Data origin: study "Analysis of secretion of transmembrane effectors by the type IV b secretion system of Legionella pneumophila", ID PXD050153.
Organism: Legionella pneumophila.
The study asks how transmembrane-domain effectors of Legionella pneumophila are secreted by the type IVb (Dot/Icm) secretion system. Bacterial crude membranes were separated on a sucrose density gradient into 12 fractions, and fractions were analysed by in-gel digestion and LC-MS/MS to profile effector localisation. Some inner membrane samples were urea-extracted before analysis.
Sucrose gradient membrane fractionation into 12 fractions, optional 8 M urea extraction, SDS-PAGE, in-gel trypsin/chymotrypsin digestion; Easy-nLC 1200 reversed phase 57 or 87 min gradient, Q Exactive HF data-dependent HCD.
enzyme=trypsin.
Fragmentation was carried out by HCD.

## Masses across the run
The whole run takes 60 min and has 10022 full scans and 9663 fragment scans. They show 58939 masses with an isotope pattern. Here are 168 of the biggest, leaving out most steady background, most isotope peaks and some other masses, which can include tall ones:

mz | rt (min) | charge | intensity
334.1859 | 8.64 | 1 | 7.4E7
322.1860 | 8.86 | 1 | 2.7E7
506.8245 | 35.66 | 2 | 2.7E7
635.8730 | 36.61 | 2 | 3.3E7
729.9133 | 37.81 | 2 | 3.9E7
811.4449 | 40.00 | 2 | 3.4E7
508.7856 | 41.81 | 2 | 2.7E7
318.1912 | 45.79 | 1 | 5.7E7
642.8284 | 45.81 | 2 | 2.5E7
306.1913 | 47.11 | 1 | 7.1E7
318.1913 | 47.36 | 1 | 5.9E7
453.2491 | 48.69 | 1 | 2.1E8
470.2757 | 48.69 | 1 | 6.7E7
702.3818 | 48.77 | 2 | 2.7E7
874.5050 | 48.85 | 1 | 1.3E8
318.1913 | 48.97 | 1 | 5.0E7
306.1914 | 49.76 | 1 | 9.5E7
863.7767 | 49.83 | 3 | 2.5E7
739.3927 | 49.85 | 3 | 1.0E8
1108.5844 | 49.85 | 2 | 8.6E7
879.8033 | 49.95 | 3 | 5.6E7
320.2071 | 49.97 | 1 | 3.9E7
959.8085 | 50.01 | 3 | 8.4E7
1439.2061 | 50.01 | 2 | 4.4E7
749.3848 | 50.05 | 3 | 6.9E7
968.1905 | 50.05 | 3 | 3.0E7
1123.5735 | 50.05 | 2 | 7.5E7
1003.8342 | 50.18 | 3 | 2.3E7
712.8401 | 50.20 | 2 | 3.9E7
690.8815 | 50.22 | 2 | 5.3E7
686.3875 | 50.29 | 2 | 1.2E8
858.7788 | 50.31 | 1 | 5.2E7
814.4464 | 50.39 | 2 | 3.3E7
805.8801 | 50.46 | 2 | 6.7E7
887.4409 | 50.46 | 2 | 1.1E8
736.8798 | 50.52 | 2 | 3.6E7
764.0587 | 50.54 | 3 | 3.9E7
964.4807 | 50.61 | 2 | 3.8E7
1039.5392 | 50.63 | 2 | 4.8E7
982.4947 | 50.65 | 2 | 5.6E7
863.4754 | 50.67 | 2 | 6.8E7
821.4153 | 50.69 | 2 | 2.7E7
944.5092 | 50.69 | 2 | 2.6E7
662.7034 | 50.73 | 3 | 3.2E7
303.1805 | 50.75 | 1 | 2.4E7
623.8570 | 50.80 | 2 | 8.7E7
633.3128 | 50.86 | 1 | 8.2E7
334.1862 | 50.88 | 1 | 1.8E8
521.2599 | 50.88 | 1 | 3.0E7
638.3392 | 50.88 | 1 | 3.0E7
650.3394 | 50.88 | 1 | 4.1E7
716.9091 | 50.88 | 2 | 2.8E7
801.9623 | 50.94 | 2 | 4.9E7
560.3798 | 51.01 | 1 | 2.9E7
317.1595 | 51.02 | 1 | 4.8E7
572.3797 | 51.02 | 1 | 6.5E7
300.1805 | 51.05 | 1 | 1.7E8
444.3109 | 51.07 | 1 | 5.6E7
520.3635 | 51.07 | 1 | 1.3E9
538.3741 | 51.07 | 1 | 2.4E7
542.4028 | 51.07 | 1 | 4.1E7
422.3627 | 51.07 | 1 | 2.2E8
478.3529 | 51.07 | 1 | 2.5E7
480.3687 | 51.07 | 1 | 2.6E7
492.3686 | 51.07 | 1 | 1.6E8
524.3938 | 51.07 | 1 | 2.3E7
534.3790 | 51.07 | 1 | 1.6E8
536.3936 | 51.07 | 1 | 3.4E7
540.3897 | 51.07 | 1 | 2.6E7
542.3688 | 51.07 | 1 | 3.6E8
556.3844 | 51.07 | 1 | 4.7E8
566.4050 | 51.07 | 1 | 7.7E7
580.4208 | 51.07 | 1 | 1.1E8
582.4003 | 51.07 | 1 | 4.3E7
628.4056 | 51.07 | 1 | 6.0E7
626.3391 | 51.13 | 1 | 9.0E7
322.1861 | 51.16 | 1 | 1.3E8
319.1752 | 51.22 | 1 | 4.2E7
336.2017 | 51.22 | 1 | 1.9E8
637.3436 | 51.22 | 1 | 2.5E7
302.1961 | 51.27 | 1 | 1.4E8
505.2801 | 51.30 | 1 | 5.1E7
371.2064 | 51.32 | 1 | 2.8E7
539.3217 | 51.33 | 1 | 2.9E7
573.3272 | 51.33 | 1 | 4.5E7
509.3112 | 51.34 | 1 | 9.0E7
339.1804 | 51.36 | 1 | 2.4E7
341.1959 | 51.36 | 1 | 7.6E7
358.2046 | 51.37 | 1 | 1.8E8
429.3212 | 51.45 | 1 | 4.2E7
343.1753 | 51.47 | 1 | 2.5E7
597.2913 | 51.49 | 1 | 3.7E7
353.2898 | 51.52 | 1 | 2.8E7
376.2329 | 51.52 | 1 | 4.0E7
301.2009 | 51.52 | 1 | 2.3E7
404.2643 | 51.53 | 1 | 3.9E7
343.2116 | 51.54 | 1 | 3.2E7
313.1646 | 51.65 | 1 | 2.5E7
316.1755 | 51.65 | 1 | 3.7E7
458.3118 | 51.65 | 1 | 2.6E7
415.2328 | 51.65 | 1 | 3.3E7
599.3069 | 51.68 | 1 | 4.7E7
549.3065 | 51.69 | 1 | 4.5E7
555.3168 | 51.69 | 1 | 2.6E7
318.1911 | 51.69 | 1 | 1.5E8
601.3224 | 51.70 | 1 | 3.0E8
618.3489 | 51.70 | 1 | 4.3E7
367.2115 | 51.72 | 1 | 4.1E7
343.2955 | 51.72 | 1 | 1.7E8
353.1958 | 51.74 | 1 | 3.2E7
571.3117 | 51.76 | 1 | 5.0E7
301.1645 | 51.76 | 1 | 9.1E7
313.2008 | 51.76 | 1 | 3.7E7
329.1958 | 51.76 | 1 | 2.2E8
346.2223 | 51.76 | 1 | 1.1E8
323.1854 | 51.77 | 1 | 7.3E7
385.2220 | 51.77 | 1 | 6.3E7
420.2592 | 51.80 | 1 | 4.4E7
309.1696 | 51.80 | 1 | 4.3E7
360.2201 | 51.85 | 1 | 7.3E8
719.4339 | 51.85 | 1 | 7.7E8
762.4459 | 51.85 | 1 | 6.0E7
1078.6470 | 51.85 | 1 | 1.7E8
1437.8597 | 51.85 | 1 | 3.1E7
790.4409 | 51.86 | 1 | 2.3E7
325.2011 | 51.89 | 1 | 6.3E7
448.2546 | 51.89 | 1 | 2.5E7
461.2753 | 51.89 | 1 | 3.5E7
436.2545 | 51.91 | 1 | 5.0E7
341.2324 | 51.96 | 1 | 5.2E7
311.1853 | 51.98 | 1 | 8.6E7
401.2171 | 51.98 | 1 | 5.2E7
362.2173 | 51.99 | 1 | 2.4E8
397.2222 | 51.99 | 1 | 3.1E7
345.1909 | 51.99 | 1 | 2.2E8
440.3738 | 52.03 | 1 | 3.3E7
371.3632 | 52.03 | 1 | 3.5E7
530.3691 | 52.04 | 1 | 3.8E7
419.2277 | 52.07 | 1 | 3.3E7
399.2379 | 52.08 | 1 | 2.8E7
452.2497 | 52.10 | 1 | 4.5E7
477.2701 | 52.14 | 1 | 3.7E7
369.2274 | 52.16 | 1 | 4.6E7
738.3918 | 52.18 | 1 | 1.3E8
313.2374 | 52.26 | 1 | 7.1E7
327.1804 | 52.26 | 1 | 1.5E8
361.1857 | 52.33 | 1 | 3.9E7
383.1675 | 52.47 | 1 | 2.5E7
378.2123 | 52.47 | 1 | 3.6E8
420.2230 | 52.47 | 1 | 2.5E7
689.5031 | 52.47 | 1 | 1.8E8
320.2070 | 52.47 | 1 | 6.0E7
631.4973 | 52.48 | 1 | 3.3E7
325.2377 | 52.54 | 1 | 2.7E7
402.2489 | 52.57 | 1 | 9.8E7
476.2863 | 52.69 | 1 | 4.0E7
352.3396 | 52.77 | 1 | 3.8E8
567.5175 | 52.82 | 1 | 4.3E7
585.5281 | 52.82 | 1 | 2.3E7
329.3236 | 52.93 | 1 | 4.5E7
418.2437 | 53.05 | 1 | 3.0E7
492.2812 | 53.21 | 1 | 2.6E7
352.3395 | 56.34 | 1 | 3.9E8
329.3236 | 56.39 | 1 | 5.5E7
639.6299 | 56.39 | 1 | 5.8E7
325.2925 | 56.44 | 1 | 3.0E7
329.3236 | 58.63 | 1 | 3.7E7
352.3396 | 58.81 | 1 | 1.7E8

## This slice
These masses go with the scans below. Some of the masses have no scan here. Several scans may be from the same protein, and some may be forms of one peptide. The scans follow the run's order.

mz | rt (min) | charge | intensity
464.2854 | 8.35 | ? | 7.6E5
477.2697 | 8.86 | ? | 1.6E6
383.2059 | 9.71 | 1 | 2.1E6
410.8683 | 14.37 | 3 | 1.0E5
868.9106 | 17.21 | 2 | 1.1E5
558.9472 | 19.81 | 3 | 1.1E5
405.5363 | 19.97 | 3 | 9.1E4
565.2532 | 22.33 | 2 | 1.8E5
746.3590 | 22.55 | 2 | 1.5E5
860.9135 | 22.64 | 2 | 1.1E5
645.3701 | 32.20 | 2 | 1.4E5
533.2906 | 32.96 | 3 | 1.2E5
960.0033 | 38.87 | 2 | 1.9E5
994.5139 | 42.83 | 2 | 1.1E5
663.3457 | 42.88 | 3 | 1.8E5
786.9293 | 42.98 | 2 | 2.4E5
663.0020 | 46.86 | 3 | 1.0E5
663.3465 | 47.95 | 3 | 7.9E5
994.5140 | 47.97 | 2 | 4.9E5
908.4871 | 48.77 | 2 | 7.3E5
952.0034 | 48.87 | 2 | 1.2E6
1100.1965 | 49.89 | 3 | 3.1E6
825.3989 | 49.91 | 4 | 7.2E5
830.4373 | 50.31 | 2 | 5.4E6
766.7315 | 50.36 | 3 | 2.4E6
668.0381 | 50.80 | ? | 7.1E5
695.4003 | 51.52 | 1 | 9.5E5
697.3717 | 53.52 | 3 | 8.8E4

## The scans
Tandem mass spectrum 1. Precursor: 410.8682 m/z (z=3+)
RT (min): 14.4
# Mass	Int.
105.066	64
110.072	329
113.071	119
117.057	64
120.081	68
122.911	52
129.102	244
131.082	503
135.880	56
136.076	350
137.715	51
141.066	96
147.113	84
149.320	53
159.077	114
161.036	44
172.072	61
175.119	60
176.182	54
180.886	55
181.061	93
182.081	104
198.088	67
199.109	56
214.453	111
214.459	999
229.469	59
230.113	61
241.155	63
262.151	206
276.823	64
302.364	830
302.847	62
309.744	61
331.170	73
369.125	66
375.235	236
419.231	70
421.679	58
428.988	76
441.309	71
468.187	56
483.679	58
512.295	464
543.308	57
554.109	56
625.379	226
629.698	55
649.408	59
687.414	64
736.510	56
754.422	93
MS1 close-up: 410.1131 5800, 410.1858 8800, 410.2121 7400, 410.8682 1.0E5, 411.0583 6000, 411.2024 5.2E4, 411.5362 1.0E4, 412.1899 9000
Fragment ions:
* 175.12 = y1 +R
* 262.15 = y2 +S
* 375.24 = y3 +L
* 512.30 = y4 +H
* 625.38 = y5 +I
* 754.42 = y6 +E
* 159.08 = b2 +GT
* 141.07 = b2-H2O
* 198.09 = b3-H2O
* 131.08 = a2
* 110.07 = imm(H)
Peptide matches: {"GTGNM[+15.9949]EIHLSR": 0.99}
From: Transcription termination factor Rho (rho, A0A0C9P9X4)

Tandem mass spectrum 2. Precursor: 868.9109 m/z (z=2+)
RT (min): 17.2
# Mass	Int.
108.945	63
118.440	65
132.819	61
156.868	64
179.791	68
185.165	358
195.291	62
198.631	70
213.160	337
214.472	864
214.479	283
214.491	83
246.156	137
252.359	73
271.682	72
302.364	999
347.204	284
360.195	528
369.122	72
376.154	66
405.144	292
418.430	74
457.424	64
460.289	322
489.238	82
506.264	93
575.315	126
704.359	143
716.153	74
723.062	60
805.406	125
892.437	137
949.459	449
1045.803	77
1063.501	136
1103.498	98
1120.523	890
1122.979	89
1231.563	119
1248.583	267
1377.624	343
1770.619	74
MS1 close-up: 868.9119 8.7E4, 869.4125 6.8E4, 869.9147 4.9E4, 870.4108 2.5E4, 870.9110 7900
Fragment ions:
* 246.16 = y2 +AR
* 347.20 = y3 +T
* 460.29 = y4 +L
* 575.32 = y5 +D
* 704.36 = y6 +E
* 805.41 = y7 +T
* 892.44 = y8 +S
* 949.46 = y9 +G
* 1063.50 = y10 +N
* 1120.52 = y11 +G
* 1248.58 = y12 +Q
* 1377.62 = y13 +E
* 213.16 = b2 +LV
* 360.20 = b3 +M[+15.9949]
* 489.24 = b4 +E
* 1103.50 = y11-NH3
* 1231.56 = y12-NH3
* 185.17 = a2
* 376.15 = internal-VM[+15.9949]E
* 405.14 = internal-M[+15.9949]EQ
Peptide matches: {"LVM[+15.9949]EQGNGSTEDLTAR": 0.99}
From: Transcription termination factor Rho (rho, A0A0C9P9X4)

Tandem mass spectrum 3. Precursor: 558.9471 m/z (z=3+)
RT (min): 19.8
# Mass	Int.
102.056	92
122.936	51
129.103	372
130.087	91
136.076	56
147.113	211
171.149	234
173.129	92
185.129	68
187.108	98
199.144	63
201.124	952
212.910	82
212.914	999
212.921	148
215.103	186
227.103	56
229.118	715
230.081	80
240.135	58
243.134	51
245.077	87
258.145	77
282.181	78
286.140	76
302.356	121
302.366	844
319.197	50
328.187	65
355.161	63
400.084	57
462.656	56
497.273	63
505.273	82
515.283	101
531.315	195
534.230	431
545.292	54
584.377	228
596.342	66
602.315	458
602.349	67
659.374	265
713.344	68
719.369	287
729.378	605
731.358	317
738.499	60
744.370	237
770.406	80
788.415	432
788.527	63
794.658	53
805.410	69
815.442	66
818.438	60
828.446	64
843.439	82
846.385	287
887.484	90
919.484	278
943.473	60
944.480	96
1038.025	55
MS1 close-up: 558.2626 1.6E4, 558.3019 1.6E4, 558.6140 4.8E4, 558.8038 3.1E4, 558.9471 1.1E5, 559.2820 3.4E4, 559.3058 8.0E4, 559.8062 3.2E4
Fragment ions:
* 147.11 = y1 +K
* 319.20 = y3 +TA
* 545.29 = y5 +PE
* 602.32 = y6 +G
* 731.36 = y7 +E
* 846.39 = y8 +D
* 515.28 = b5
* 258.15 = b5++
* 729.38 = b7 +VD
* 828.45 = b8 +V
* 943.47 = b9 +D
* 129.10 = y1-H2O
* 130.09 = y1-NH3
* 201.12 = y2-NH3
* 713.34 = y7-H2O
* 497.27 = b5-H2O
* 596.34 = b6-H2O
* 286.14 = internal-GDI
* 102.06 = imm(E)
* 944.48 = b9 iso1
Peptide matches: {"KGDITVDVDEGPETAK with an M+1 precursor": 0.99}
From: Acetyl-CoA C-acetyltransferase (paaJ, A0A128XET3)

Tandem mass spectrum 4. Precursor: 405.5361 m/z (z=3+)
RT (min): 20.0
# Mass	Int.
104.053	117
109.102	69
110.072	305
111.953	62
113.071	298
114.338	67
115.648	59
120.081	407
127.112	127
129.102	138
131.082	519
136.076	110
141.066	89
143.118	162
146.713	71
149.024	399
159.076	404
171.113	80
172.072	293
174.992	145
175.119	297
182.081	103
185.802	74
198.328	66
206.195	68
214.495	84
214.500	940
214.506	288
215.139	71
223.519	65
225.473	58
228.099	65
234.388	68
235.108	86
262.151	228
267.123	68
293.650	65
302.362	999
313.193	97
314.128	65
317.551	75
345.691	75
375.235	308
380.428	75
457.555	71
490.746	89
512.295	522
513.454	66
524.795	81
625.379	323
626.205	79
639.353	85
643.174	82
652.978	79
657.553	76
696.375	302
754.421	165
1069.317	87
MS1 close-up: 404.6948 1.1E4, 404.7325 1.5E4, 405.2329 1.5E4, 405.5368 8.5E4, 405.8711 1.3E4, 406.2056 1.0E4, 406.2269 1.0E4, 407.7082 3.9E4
Against scan 1, this peptide measures about 16.00 Da lighter. Recurring here: scan 1's b2, y1, y2, y3, y4, y5 and y6.
Fragment ions:
* 175.12 = y1 +R
* 262.15 = y2 +S
* 375.24 = y3 +L
* 512.30 = y4 +H
* 625.38 = y5 +I
* 313.19 = y5++
* 754.42 = y6 +E
* 159.08 = b2 +GT
* 141.07 = b2-H2O
* 131.08 = a2
* 104.05 = imm(M)
* 110.07 = imm(H)
Peptide matches: {"GTGNMEIHLSR": 0.99}
From: Transcription termination factor Rho (rho, A0A0C9P9X4)

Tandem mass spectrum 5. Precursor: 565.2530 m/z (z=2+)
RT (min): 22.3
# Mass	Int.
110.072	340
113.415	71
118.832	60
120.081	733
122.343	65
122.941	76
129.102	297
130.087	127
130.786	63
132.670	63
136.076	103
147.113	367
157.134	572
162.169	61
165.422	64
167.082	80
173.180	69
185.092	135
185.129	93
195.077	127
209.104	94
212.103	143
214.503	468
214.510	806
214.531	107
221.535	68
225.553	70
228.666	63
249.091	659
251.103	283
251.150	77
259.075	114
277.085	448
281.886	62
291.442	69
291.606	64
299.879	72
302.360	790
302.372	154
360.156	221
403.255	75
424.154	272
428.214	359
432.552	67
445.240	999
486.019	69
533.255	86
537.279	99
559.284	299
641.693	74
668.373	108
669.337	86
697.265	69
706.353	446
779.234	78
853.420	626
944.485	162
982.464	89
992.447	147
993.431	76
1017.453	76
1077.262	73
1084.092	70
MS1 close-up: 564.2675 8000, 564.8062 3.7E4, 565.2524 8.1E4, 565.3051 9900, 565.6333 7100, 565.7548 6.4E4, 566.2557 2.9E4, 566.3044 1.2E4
Fragment ions:
* 147.11 = y1 +K
* 445.24 = y4 +PNS
* 559.28 = y5 +N
* 706.35 = y6 +F
* 853.42 = y7 +F
* 982.46 = y8 +E
* 277.09 = b2 +M[+15.9949]E
* 424.15 = b3 +F
* 129.10 = y1-H2O
* 130.09 = y1-NH3
* 428.21 = y4-NH3
* 259.08 = b2-H2O
* 360.16 = b3-CH4SO
* 249.09 = a2
* 533.26 = prec-CH4SO++
* 212.10 = internal-NP
* 120.08 = imm(F)
Peptide matches: {"M[+15.9949]EFFNPNSK": 0.99}
From: Protein-export membrane protein SecF (secF, Q5ZU08)

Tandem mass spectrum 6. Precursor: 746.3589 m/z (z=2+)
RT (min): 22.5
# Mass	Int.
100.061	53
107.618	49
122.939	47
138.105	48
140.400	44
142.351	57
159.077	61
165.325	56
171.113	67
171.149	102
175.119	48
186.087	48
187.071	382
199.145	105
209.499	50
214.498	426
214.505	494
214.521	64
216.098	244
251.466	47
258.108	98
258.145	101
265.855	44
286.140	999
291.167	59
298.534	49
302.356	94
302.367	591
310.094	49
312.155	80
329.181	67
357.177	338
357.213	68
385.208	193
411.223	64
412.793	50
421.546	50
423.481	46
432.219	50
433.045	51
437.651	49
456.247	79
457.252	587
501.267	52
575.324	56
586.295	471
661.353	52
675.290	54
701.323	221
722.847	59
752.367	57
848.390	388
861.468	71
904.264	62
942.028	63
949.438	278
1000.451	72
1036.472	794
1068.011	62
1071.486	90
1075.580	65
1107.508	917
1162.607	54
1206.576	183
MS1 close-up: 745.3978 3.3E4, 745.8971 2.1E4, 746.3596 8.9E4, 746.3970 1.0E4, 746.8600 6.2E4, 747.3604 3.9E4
Fragment ions:
* 175.12 = y1 +R
* 457.25 = y4 +PAN
* 586.30 = y5 +E
* 701.32 = y6 +D
* 848.39 = y7 +F
* 949.44 = y8 +T
* 1036.47 = y9 +S
* 1107.51 = y10 +A
* 1206.58 = y11 +V
* 187.07 = b2 +GE
* 286.14 = b3 +V
* 385.21 = b4 +V
* 456.25 = b5 +A
* 159.08 = a2
* 258.15 = a3
* 357.21 = a4
* 171.11 = internal-VA
* 171.15 = internal-VV-CO
* 186.09 = internal-AN
* 199.15 = internal-VV
Peptide matches: {"GEVVASTFDEPANR": 0.99}
From: Transcription termination factor Rho (rho, A0A0C9P9X4)

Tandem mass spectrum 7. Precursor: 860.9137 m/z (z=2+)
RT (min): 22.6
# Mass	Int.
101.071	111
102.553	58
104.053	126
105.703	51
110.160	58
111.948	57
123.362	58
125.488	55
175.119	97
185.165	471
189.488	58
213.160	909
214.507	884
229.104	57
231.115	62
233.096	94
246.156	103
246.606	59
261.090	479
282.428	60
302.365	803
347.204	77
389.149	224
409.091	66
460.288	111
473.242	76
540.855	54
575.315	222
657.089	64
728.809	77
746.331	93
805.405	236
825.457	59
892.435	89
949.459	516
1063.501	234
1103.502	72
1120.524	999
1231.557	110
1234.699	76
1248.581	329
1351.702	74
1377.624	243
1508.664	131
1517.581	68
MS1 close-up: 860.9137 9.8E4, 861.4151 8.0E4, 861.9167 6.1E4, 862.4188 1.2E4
Compared with scan 2, this peptide measures about 15.99 Da lighter. Recurring here: scan 2's y5, y7, y8, y9, y10, y11, y12 and y13. Shifted by that mass: that scan's b4 to 473.24.
Fragment ions:
* 175.12 = y1 +R
* 246.16 = y2 +A
* 347.20 = y3 +T
* 460.29 = y4 +L
* 575.32 = y5 +D
* 805.41 = y7 +TE
* 892.44 = y8 +S
* 949.46 = y9 +G
* 1063.50 = y10 +N
* 1120.52 = y11 +G
* 1248.58 = y12 +Q
* 1377.62 = y13 +E
* 1508.66 = y14 +M
* 213.16 = b2 +LV
* 473.24 = b4 +ME
* 1103.50 = y11-NH3
* 1231.56 = y12-NH3
* 185.17 = a2
* 231.12 = internal-VM
* 233.10 = internal-ME-CO
* 261.09 = internal-ME
* 389.15 = internal-MEQ
* 101.07 = imm(Q)
* 104.05 = imm(M)
Peptide matches: {"LVMEQGNGSTEDLTAR": 0.99}
From: Transcription termination factor Rho (rho, A0A0C9P9X4)

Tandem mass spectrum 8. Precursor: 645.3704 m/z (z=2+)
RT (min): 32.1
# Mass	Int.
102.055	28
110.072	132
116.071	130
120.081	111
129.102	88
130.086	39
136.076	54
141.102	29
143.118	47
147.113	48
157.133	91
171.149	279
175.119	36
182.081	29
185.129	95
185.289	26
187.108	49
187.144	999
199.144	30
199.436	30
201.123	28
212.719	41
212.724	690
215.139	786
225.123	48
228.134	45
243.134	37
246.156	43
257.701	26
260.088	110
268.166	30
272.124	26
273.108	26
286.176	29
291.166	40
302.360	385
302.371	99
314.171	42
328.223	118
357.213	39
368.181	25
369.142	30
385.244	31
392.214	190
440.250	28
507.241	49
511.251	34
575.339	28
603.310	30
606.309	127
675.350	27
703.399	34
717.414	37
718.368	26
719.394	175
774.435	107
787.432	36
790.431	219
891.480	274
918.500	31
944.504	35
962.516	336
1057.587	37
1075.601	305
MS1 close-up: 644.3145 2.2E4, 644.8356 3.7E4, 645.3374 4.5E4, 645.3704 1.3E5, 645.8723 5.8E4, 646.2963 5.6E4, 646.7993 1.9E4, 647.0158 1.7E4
Fragment ions:
* 147.11 = y1 +K
* 291.17 = y3 +GS
* 392.21 = y4 +T
* 507.24 = y5 +D
* 606.31 = y6 +V
* 719.39 = y7 +L
* 790.43 = y8 +A
* 891.48 = y9 +T
* 962.52 = y10 +A
* 1075.60 = y11 +I
* 215.14 = b2 +TI
* 328.22 = b3 +I
* 129.10 = y1-H2O
* 130.09 = y1-NH3
* 944.50 = y10-H2O
* 1057.59 = y11-H2O
* 187.14 = a2
* 157.13 = internal-IA-CO
* 185.13 = internal-IA
* 268.17 = internal-IAT-H2O
* 286.18 = internal-IAT
* 357.21 = internal-IATA
* 385.24 = internal-TALV
Peptide matches: {"TIIATALVDTGSK": 0.99}
From: Transcription termination factor Rho (rho, A0A0C9P9X4)

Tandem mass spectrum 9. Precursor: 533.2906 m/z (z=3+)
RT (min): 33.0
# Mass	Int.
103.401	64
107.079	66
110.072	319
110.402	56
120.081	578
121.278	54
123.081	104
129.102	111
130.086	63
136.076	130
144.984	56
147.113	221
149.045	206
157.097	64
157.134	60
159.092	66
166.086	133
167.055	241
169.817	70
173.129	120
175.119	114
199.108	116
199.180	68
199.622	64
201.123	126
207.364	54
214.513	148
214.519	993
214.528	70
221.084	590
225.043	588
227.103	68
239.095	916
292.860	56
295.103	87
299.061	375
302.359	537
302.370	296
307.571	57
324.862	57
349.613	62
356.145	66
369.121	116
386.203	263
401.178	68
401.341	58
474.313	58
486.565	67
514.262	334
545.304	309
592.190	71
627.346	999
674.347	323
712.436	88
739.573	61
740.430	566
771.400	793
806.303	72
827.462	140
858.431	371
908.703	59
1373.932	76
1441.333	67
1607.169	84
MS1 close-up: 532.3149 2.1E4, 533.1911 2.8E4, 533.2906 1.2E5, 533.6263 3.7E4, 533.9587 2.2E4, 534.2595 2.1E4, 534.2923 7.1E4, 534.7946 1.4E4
Fragment ions:
* 175.12 = y1 +R
* 545.30 = y4 +ELQ
* 674.35 = y5 +E
* 771.40 = y6 +P
* 386.20 = y6++
* 858.43 = y7 +S
* 401.18 = b3 +RED
* 514.26 = b4 +L
* 627.35 = b5 +L
* 740.43 = b6 +L
* 827.46 = b7 +S
* 712.44 = a6
* 356.15 = internal-PEE
Peptide matches: {"REDLLLSPEELQR": 0.99}
From: Transcription termination factor Rho (rho, A0A0C9P9X4)

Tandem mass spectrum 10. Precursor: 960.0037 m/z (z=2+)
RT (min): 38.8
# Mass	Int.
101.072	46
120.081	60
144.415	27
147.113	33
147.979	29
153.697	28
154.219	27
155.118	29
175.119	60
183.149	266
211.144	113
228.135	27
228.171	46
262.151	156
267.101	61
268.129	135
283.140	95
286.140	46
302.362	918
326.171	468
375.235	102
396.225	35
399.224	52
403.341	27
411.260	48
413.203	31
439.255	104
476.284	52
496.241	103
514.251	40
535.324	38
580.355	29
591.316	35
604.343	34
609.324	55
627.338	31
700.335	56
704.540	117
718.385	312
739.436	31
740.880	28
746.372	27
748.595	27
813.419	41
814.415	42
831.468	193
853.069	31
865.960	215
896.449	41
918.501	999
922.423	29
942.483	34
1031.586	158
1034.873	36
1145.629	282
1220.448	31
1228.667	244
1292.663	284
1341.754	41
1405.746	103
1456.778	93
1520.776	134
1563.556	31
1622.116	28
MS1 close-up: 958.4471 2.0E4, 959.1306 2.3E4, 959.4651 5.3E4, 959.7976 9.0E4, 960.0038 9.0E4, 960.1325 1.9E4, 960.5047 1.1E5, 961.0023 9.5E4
Fragment ions:
* 175.12 = y1 +R
* 262.15 = y2 +S
* 375.24 = y3 +L
* 476.28 = y4 +T
* 604.34 = y5 +Q
* 718.39 = y6 +N
* 831.47 = y7 +I
* 918.50 = y8 +S
* 1031.59 = y9 +I
* 1145.63 = y10 +N
* 1292.66 = y11 +M[+15.9949]
* 1405.75 = y12 +I
* 1520.78 = y13 +D
* 865.96 = y15++ +PI
* 286.14 = b3 +TSP
* 399.22 = b4 +I
* 514.25 = b5 +D
* 627.34 = b6 +I
* 1228.67 = y11-CH4SO
* 1341.75 = y12-CH4SO
* 1456.78 = y13-CH4SO
* 268.13 = b3-H2O
* 496.24 = b5-H2O
* 609.32 = b6-H2O
* 183.15 = internal-PI-CO
* 211.14 = internal-PI
* 228.14 = internal-NI
* 326.17 = internal-PID
* 413.20 = internal-SPID
* 439.26 = internal-PIDI
* 700.34 = internal-PIDIM[+15.9949]N
* 101.07 = imm(Q)
Peptide matches: {"TSPIDIM[+15.9949]NISINQTLSR": 0.99}
From: Protein-export membrane protein SecF (secF, Q5ZU08)

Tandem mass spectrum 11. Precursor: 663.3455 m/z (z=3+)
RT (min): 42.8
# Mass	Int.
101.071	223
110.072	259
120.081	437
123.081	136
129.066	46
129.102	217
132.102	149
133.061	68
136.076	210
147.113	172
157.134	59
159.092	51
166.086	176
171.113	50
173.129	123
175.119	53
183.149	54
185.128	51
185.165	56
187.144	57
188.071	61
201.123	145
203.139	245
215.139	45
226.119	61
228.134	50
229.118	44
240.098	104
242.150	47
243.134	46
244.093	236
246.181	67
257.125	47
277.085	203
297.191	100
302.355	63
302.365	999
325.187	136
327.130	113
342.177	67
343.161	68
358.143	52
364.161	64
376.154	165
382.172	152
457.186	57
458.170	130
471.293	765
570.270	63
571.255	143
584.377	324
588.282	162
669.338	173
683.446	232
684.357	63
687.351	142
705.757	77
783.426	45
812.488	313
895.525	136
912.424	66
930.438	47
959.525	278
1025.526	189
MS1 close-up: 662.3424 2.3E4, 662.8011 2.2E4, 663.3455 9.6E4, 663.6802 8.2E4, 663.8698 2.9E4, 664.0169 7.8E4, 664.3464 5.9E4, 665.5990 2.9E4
Fragment ions:
* 147.11 = y1 +K
* 246.18 = y2 +V
* 471.29 = y5 +PGA
* 584.38 = y6 +L
* 683.45 = y7 +V
* 812.49 = y8 +E
* 959.53 = y9 +M[+15.9949]
* 257.13 = b2 +QQ
* 588.28 = b5 +SML
* 687.35 = b6 +V
* 930.44 = b8 +DQ
* 129.10 = y1-H2O
* 895.53 = y9-CH4SO
* 240.10 = b2-NH3
* 327.13 = b3-NH3
* 457.19 = b4-H2O
* 458.17 = b4-NH3
* 570.27 = b5-H2O
* 571.26 = b5-NH3
* 669.34 = b6-H2O
* 912.42 = b8-H2O
* 101.07 = a1
* 226.12 = internal-PGA
* 228.13 = internal-GAV
* 325.19 = internal-PGAV
* 343.16 = internal-VDQ
* 358.14 = internal-VM[+15.9949]E-H2O
* 376.15 = internal-VM[+15.9949]E
Peptide matches: {"QQSMLVDQVM[+15.9949]EVLPGAVK": 0.99}
From: Protein-export membrane protein SecF (secF, Q5ZU08)

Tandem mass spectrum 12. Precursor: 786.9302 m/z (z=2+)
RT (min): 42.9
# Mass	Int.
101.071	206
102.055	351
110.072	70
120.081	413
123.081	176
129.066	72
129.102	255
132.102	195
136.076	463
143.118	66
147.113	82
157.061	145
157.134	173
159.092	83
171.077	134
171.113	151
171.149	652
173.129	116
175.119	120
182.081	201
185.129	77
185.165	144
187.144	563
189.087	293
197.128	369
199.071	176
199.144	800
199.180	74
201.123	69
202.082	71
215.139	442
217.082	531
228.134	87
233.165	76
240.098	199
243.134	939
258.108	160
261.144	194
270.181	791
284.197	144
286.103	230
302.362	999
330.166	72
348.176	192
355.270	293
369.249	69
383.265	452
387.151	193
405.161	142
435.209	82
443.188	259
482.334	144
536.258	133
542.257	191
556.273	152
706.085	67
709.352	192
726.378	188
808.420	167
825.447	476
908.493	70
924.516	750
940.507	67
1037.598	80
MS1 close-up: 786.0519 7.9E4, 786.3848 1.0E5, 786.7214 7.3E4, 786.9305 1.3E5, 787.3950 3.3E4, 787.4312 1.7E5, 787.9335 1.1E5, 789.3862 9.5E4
Fragment ions:
* 132.10 = y1 +L
* 261.14 = y2 +E
* 348.18 = y3 +S
* 435.21 = y4 +S
* 536.26 = y5 +T
* 199.14 = b2 +VV
* 270.18 = b3 +A
* 383.27 = b4 +I
* 482.33 = b5 +V
* 825.45 = b8 +NDN
* 924.52 = b9 +V
* 1037.60 = b10 +I
* 243.13 = y2-H2O
* 330.17 = y3-H2O
* 808.42 = b8-NH3
* 171.15 = a2
* 355.27 = a4
* 284.20 = internal-VAI
* 405.16 = internal-TSSE
* 443.19 = internal-VNDN
* 102.06 = imm(E)
Peptide matches: {"VVAIVNDNVITSSEL": 0.99}
From: Chaperone SurA (surA, Q5ZYR3)

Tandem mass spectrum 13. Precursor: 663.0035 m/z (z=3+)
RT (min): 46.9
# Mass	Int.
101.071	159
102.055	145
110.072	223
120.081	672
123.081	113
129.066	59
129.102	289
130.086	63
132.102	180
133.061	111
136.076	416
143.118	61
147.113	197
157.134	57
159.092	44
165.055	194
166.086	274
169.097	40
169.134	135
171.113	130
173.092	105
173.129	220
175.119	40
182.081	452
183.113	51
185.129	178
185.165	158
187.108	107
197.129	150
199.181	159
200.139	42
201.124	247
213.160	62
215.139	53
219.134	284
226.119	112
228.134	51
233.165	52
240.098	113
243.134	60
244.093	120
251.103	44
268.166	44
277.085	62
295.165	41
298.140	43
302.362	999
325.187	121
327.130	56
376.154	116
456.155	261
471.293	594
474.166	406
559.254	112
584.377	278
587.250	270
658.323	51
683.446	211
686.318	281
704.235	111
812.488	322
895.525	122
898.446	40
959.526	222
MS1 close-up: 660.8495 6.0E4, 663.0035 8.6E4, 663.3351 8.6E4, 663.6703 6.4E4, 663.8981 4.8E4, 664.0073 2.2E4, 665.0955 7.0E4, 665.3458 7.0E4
Against scan 11, the neutral mass is about 1.03 Da lighter. Recurring here: that scan's y1, y5, y6, y7, y8 and y9. Shifted by that mass: that scan's b5 to 587.25, b6 to 686.32.
Fragment ions:
* 147.11 = y1 +K
* 471.29 = y5
* 584.38 = y6 +L
* 683.45 = y7 +V
* 812.49 = y8 +E
* 959.53 = y9 +M[+15.9949]
* 240.10 = b2 +[-17.0265]-QQ
* 327.13 = b3 +S
* 474.17 = b4 +M[+15.9949]
* 587.25 = b5 +L
* 686.32 = b6 +V
* 129.10 = y1-H2O
* 130.09 = y1-NH3
* 895.53 = y9-CH4SO
* 456.16 = b4-H2O
* 559.25 = a5
* 658.32 = a6
* 226.12 = internal-PGA
* 228.13 = internal-GAV
* 268.17 = internal-LPG
* 325.19 = internal-PGAV
* 376.15 = internal-VM[+15.9949]E
* 101.07 = imm(Q)
* 102.06 = imm(E)
Peptide matches: {"[-17.0265]-QQSM[+15.9949]LVDQVM[+15.9949]EVLPGAVK": 0.99}
From: Protein-export membrane protein SecF (secF, Q5ZU08)

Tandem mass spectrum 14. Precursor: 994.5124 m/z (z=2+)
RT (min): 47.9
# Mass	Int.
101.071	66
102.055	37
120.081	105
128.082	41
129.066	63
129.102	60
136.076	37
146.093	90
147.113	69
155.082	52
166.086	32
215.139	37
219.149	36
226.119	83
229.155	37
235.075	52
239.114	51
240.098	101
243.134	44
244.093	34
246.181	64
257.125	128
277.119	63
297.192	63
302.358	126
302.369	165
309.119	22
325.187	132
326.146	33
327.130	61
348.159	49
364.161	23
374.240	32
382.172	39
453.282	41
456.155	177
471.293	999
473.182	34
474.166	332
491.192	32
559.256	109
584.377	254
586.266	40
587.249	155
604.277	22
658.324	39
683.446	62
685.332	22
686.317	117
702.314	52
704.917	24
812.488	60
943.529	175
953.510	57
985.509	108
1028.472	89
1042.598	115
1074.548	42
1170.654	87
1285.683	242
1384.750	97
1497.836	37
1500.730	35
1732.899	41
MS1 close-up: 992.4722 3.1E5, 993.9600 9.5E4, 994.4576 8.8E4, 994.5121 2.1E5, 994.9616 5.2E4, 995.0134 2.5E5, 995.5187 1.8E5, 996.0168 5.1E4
The same neutral mass as scan 11, at another charge, but 5 min later. A modification may sit on another residue here, which would move the fragments between the two sites. Recurring here: that scan's b2, y1, y2, y5, y6, y7 and y8.
Fragment ions:
* 147.11 = y1 +K
* 246.18 = y2 +V
* 374.24 = y4 +GA
* 471.29 = y5 +P
* 584.38 = y6 +L
* 683.45 = y7 +V
* 812.49 = y8 +E
* 943.53 = y9 +M
* 1042.60 = y10 +V
* 1170.65 = y11 +Q
* 1285.68 = y12 +D
* 1384.75 = y13 +V
* 1497.84 = y14 +L
* 257.13 = b2 +QQ
* 491.19 = b4 +SM[+15.9949]
* 604.28 = b5 +L
* 129.10 = y1-H2O
* 229.16 = y2-NH3
* 239.11 = b2-H2O
* 240.10 = b2-NH3
* 326.15 = b3-H2O
* 327.13 = b3-NH3
* 473.18 = b4-H2O
* 474.17 = b4-NH3
* 586.27 = b5-H2O
* 587.25 = b5-NH3
* 685.33 = b6-H2O
* 686.32 = b6-NH3
* 1028.47 = b9-NH3
* 101.07 = a1
* 985.51 = prec-H2O++
* 129.07 = internal-GA
* 155.08 = internal-PG
* 226.12 = internal-PGA
* 235.08 = internal-SM[+15.9949]
* 244.09 = internal-DQ
* 325.19 = internal-PGAV
* 348.16 = internal-SM[+15.9949]L
* 102.06 = imm(E)
Peptide matches: {"QQSM[+15.9949]LVDQVMEVLPGAVK": 0.99}
From: Protein-export membrane protein SecF (secF, Q5ZU08)

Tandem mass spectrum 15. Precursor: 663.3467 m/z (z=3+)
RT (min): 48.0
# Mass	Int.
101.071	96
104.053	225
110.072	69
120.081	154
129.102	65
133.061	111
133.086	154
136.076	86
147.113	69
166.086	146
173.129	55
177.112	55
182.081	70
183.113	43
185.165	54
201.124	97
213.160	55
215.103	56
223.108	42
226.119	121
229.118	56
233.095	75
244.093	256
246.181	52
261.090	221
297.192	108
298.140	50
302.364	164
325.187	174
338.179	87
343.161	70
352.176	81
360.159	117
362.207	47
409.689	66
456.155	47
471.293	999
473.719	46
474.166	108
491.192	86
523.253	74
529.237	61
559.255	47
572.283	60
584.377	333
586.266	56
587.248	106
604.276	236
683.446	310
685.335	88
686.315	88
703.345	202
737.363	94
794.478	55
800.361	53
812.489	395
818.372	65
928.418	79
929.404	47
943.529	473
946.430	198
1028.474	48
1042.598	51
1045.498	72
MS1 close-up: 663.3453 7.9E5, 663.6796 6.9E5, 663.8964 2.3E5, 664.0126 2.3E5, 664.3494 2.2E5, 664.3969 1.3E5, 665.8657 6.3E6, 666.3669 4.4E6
The same precursor as scan 11, but 5 min later. A modification may sit on another residue here, which would move the fragments between the two sites. The peaks in common include that scan's y1, y2, y5, y6, y7 and y8.
Fragment ions:
* 147.11 = y1 +K
* 246.18 = y2 +V
* 471.29 = y5 +PGA
* 584.38 = y6 +L
* 683.45 = y7 +V
* 812.49 = y8 +E
* 943.53 = y9 +M
* 1042.60 = y10 +V
* 491.19 = b4
* 604.28 = b5 +L
* 703.35 = b6 +V
* 818.37 = b7 +D
* 946.43 = b8 +Q
* 1045.50 = b9 +V
* 129.10 = y1-H2O
* 794.48 = y8-H2O
* 474.17 = b4-NH3
* 586.27 = b5-H2O
* 587.25 = b5-NH3
* 685.34 = b6-H2O
* 686.32 = b6-NH3
* 800.36 = b7-H2O
* 928.42 = b8-H2O
* 929.40 = b8-NH3
* 1028.47 = b9-NH3
* 101.07 = a1
* 185.17 = internal-LV-CO
* 201.12 = internal-EV-CO
* 213.16 = internal-LV
* 215.10 = internal-VD
* 226.12 = internal-PGA
* 229.12 = internal-EV
* 233.10 = internal-ME-CO
* 244.09 = internal-DQ
* 261.09 = internal-ME
* 325.19 = internal-PGAV
* 343.16 = internal-VDQ
* 360.16 = internal-VME
* 104.05 = imm(M)
Peptide matches: {"QQSM[+15.9949]LVDQVMEVLPGAVK": 0.99}
From: Protein-export membrane protein SecF (secF, Q5ZU08)

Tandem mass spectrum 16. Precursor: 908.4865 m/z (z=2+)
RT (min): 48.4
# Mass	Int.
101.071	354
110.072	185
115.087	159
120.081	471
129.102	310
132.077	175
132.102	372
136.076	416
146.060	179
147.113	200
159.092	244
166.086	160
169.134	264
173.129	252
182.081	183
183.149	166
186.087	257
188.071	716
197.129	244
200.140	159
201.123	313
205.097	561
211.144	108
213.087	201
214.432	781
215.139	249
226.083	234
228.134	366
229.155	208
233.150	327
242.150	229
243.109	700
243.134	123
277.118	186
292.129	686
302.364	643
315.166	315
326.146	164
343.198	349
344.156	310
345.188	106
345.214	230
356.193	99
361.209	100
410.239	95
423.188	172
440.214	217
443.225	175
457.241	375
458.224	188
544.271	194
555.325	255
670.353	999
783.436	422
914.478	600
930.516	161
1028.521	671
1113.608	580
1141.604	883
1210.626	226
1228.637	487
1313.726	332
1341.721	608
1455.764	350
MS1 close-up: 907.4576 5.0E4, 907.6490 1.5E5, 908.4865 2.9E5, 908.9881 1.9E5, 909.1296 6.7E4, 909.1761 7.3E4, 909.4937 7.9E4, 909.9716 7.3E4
Fragment ions:
* 132.10 = y1 +L
* 233.15 = y2 +T
* 361.21 = y3 +Q
* 345.19 = b3 +RTS
* 555.33 = b5 +PI
* 670.35 = b6 +D
* 783.44 = b7 +I
* 914.48 = b8 +M
* 1028.52 = b9 +N
* 1141.60 = b10 +I
* 1228.64 = b11 +S
* 1341.72 = b12 +I
* 1455.76 = b13 +N
* 215.14 = y2-H2O
* 343.20 = y3-H2O
* 457.24 = y4-H2O
* 458.22 = y4-NH3
* 1210.63 = b11-H2O
* 1113.61 = a10
* 1313.73 = a12
* 315.17 = internal-NIS
* 326.15 = internal-NQT-H2O
* 344.16 = internal-NQT
* 356.19 = internal-INQ
* 443.23 = internal-SINQ
* 101.07 = imm(Q)
Peptide matches: {"RTSPIDIMNISINQTL": 0.99}
From: Protein-export membrane protein SecF (secF, Q5ZU08)

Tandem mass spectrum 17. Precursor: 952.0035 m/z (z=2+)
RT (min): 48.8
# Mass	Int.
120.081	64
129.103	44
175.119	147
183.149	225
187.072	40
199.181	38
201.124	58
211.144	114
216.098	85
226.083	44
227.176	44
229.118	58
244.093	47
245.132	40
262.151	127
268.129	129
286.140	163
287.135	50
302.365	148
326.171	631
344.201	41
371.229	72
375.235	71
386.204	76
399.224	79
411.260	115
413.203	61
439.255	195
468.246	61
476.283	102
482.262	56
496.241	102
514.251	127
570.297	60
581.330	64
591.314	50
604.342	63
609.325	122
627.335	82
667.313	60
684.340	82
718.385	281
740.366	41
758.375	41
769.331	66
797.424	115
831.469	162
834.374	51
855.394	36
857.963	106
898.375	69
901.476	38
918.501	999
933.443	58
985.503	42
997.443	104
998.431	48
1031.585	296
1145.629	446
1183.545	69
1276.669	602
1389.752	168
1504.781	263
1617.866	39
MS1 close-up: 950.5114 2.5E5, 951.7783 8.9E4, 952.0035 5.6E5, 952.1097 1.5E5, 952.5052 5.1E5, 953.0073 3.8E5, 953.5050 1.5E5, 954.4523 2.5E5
Against scan 10, the neutral mass is about 16.00 Da lighter. Recurring here: that scan's y3, y4, y5, y6, y7, y8, y9 and y10. Moved by the same mass, divided by the ion's charge: that scan's y11 to 1276.67, y12 to 1389.75, y13 to 1504.78, y15++ to 857.96.
Fragment ions:
* 175.12 = y1 +R
* 262.15 = y2 +S
* 375.24 = y3 +L
* 476.28 = y4 +T
* 604.34 = y5 +Q
* 718.39 = y6 +N
* 831.47 = y7 +I
* 918.50 = y8 +S
* 1031.59 = y9 +I
* 1145.63 = y10 +N
* 1276.67 = y11 +M
* 1389.75 = y12 +I
* 1504.78 = y13 +D
* 1617.87 = y14 +I
* 857.96 = y15++ +P
* 901.48 = y16++ +S
* 286.14 = b3 +TSP
* 399.22 = b4 +I
* 514.25 = b5 +D
* 627.34 = b6 +I
* 758.38 = b7 +M
* 985.50 = b9 +NI
* 268.13 = b3-H2O
* 496.24 = b5-H2O
* 609.33 = b6-H2O
* 740.37 = b7-H2O
* 855.39 = b8-NH3
* 371.23 = a4
* 183.15 = internal-PI-CO
* 201.12 = internal-IS
* 211.14 = internal-PI
* 229.12 = internal-ID
* 245.13 = internal-IM
* 326.17 = internal-PID
* 413.20 = internal-SPID
* 439.26 = internal-PIDI
* 570.30 = internal-PIDIM
* 684.34 = internal-PIDIMN
Peptide matches: {"TSPIDIMNISINQTLSR": 0.99}
From: Protein-export membrane protein SecF (secF, Q5ZU08)

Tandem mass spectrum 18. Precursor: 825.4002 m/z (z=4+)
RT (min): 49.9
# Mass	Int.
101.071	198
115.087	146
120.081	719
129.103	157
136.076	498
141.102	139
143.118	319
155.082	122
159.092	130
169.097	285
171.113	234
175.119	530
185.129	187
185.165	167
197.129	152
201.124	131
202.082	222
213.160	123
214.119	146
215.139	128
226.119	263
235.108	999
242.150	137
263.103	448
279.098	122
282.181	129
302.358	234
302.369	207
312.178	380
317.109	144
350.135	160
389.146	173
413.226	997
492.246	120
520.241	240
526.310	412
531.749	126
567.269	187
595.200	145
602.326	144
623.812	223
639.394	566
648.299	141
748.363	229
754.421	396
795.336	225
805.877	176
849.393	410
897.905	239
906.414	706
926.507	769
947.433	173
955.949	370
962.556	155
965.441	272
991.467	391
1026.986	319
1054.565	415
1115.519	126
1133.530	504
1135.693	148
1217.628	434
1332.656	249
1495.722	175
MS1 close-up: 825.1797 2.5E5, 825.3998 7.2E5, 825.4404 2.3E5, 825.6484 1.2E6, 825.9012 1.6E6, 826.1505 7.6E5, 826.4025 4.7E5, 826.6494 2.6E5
Fragment ions:
* 175.12 = y1 +R
* 312.18 = y2 +H
* 413.23 = y3 +T
* 526.31 = y4 +I
* 639.39 = y5 +L
* 754.42 = y6 +D
* 926.51 = y8 +TA
* 1054.57 = y9 +Q
* 1217.63 = y10 +Y
* 1332.66 = y11 +D
* 1495.72 = y12 +Y
* 748.36 = y12++
* 805.88 = y13++ +D
* 849.39 = y14++ +S
* 906.41 = y15++ +N
* 955.95 = y16++ +V
* 991.47 = y17++ +A
* 1026.99 = y18++ +A
* 263.10 = b2 +DF
* 350.14 = b3 +S
* 520.24 = b5 +GL
* 648.30 = b6 +Q
* 795.34 = b7 +M[+15.9949]
* 965.44 = b9 +IG
* 1133.53 = b11 +PA
* 897.91 = y15-NH3++
* 389.15 = b4-H2O
* 947.43 = b9-H2O
* 1115.52 = b11-H2O
* 235.11 = a2
* 492.25 = a5
* 141.10 = internal-PA-CO
* 143.12 = internal-GL-CO
* 155.08 = internal-GP
* 169.10 = internal-PA
* 171.11 = internal-GL
* 185.13 = internal-AL
* 197.13 = internal-IT-H2O
* 202.08 = internal-NS
* 214.12 = internal-VN
* 215.14 = internal-IT
* 226.12 = internal-GPA
* 242.15 = internal-LQ
* 279.10 = internal-DY
* 282.18 = internal-PAL
* 317.11 = internal-NSD
* 101.07 = imm(Q)
* 120.08 = imm(F)
* 136.08 = imm(Y)
Peptide matches: {"DFSGLQM[+15.9949]IGPALAAVNSDYDYQTADLITHR": 0.99}
From: Lpg1974 family pore-forming outer membrane protein (O6C86_10850, A0AAP3HGA8)

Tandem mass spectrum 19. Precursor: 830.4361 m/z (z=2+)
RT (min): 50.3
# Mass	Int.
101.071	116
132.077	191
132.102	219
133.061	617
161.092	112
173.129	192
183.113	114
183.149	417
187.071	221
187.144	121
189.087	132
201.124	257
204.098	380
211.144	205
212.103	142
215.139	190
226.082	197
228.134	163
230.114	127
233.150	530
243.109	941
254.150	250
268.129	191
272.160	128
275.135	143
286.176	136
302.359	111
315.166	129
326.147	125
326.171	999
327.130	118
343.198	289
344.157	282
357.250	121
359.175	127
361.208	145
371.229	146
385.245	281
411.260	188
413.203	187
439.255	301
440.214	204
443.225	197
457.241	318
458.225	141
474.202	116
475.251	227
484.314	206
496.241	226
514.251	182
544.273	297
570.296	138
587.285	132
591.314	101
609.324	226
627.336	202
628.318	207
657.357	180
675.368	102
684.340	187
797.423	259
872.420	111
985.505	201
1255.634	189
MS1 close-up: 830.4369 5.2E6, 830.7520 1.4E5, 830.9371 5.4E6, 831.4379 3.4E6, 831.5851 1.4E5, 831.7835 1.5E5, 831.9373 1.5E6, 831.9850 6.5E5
Against scan 16, this peptide measures about 156.10 Da lighter. Shared peaks include that scan's y1, y2 and y3. Shifted by that mass: scan 16's b3 to 189.09 (b2 here), b6 to 514.25 (b5 here), b7 to 627.34 (b6 here), b9 to 872.42 (b8 here), b10 to 985.51 (b9 here).
Fragment ions:
* 132.10 = y1 +L
* 233.15 = y2 +T
* 361.21 = y3 +Q
* 475.25 = y4 +N
* 675.37 = y6 +SI
* 189.09 = b2 +TS
* 514.25 = b5 +PID
* 627.34 = b6 +I
* 872.42 = b8 +MN
* 985.51 = b9 +I
* 215.14 = y2-H2O
* 343.20 = y3-H2O
* 457.24 = y4-H2O
* 458.23 = y4-NH3
* 657.36 = y6-H2O
* 268.13 = b3-H2O
* 496.24 = b5-H2O
* 609.32 = b6-H2O
* 161.09 = a2
* 315.17 = internal-NIS
* 326.15 = internal-NQT-H2O
* 326.17 = internal-PID
* 344.16 = internal-NQT
* 359.18 = internal-IMN
* 413.20 = internal-SPID
* 439.26 = internal-PIDI
* 443.23 = internal-SINQ
* 474.20 = internal-DIMN
* 570.30 = internal-PIDIM
* 684.34 = internal-PIDIMN
* 101.07 = imm(Q)
Peptide matches: {"TSPIDIMNISINQTL": 0.99}
From: Protein-export membrane protein SecF (secF, Q5ZU08)

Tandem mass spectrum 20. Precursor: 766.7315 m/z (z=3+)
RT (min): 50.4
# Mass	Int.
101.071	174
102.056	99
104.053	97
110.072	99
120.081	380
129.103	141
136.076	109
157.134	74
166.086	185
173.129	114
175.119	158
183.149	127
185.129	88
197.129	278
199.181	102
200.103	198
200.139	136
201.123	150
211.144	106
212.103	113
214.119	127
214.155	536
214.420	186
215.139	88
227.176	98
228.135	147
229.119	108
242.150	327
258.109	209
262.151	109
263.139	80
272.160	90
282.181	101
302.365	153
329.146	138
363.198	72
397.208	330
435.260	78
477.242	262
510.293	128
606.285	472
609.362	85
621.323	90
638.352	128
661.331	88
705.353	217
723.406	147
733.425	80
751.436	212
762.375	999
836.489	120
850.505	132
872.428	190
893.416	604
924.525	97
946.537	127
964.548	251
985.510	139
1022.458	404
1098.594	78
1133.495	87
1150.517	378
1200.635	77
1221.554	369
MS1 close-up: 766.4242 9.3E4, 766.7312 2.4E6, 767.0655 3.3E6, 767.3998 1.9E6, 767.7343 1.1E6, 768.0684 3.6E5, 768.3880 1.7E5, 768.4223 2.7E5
Fragment ions:
* 175.12 = y1 +R
* 262.15 = y2 +S
* 363.20 = y3 +T
* 477.24 = y4 +N
* 606.29 = y5 +E
* 705.35 = y6 +V
* 762.38 = y7 +G
* 893.42 = y8 +M
* 1022.46 = y9 +E
* 1150.52 = y10 +Q
* 1221.55 = y11 +A
* 242.15 = b2 +QL
* 638.35 = b6
* 751.44 = b7 +L
* 850.51 = b8 +V
* 964.55 = b9 +N
* 1133.50 = y10-NH3
* 435.26 = b4-NH3
* 621.32 = b6-NH3
* 733.43 = b7-H2O
* 946.54 = b9-H2O
* 101.07 = a1
* 214.16 = a2
* 157.13 = internal-IA-CO
* 183.15 = internal-LP-CO
* 185.13 = internal-IA
* 200.10 = internal-AQ
* 200.14 = internal-NI-CO
* 201.12 = internal-DL-CO
* 211.14 = internal-LP
* 214.12 = internal-VN
* 228.14 = internal-NI
* 229.12 = internal-DL
* 258.11 = internal-QE
* 282.18 = internal-PIA
* 329.15 = internal-AQE
* 397.21 = internal-PIAD
* 510.29 = internal-PIADL
* 609.36 = internal-PIADLV
* 102.06 = imm(E)
* 104.05 = imm(M)
Peptide matches: {"QLPIADLVNIAQEMGVENTSR": 0.99}
From: Transcription termination factor Rho (rho, A0A0C9P9X4)

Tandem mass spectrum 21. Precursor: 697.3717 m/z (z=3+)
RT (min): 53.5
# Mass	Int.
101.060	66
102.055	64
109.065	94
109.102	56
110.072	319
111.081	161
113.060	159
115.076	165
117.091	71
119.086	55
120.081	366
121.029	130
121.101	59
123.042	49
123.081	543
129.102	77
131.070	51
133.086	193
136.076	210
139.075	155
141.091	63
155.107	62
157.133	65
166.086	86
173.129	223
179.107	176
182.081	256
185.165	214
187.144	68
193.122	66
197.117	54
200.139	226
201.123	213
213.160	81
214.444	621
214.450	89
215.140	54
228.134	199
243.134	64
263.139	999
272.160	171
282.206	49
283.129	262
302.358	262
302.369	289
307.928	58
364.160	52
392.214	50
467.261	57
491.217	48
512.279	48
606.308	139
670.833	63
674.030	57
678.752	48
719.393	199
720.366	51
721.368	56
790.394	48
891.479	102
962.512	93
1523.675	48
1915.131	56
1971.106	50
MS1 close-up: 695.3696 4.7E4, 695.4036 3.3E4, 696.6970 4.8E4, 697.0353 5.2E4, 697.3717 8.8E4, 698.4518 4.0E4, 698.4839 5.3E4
Fragment ions:
* 392.21 = y4
* 606.31 = y6 +VD
* 719.39 = y7 +L
* 891.48 = y9 +TA
* 962.51 = y10 +A
* 228.13 = b2 +NI
* 129.10 = y1-H2O
* 200.14 = a2
* 102.06 = imm(E)
Peptide matches: {"NIEEGGSLTIIATALVDTGSK with an M+1 precursor": 0.90}
From: Transcription termination factor Rho (rho, A0A0C9P9X4)

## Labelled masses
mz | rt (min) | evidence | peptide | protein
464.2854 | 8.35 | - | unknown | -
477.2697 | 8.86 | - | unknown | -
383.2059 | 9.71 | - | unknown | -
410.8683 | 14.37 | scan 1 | GTGNM[+15.9949]EIHLSR | rho
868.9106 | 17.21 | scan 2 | LVM[+15.9949]EQGNGSTEDLTAR | rho
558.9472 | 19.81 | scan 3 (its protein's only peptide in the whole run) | KGDITVDVDEGPETAK with an M+1 precursor | paaJ (rests on one peptide)
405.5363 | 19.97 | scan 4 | GTGNMEIHLSR | rho
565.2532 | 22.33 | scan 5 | M[+15.9949]EFFNPNSK | secF
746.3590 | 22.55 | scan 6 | GEVVASTFDEPANR | rho
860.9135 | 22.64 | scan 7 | LVMEQGNGSTEDLTAR | rho
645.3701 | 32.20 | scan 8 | TIIATALVDTGSK | rho
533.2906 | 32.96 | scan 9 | REDLLLSPEELQR | rho
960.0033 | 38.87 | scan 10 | TSPIDIM[+15.9949]NISINQTLSR | secF
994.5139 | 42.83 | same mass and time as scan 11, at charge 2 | QQSMLVDQVM[+15.9949]EVLPGAVK | secF
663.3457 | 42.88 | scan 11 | QQSMLVDQVM[+15.9949]EVLPGAVK | secF
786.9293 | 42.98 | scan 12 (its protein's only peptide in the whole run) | VVAIVNDNVITSSEL | surA (rests on one peptide)
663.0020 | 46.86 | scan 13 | [-17.0265]-QQSM[+15.9949]LVDQVM[+15.9949]EVLPGAVK | secF
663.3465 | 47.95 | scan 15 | QQSM[+15.9949]LVDQVMEVLPGAVK | secF
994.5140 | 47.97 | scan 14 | QQSM[+15.9949]LVDQVMEVLPGAVK | secF
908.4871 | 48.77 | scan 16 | RTSPIDIMNISINQTL | secF
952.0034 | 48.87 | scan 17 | TSPIDIMNISINQTLSR | secF
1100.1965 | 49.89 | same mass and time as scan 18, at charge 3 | DFSGLQM[+15.9949]IGPALAAVNSDYDYQTADLITHR | Lpg1974 family pore-forming outer membrane protein (A0AAP3HGA8)
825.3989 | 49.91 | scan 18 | DFSGLQM[+15.9949]IGPALAAVNSDYDYQTADLITHR | Lpg1974 family pore-forming outer membrane protein (A0AAP3HGA8)
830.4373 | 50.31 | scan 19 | TSPIDIMNISINQTL | secF
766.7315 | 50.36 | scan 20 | QLPIADLVNIAQEMGVENTSR | rho
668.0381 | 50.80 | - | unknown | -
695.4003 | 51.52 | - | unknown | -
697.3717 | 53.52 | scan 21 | NIEEGGSLTIIATALVDTGSK with an M+1 precursor | rho

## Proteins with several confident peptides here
- Scans 1, 2, 4, 6, 7, 8, 9, 20 and 21: 7 peptides of Transcription termination factor Rho (rho, A0A0C9P9X4). These scans cover residues 8-28, 145-160, 225-238, 306-326, 337-347 and 367-379 of its 420 residues.
- Scans 5, 10, 11, 13, 14, 15, 16, 17 and 19: 5 peptides of Protein-export membrane protein SecF (secF, Q5ZU08). These scans cover residues 1-9, 98-115 and 217-234 of its 305 residues.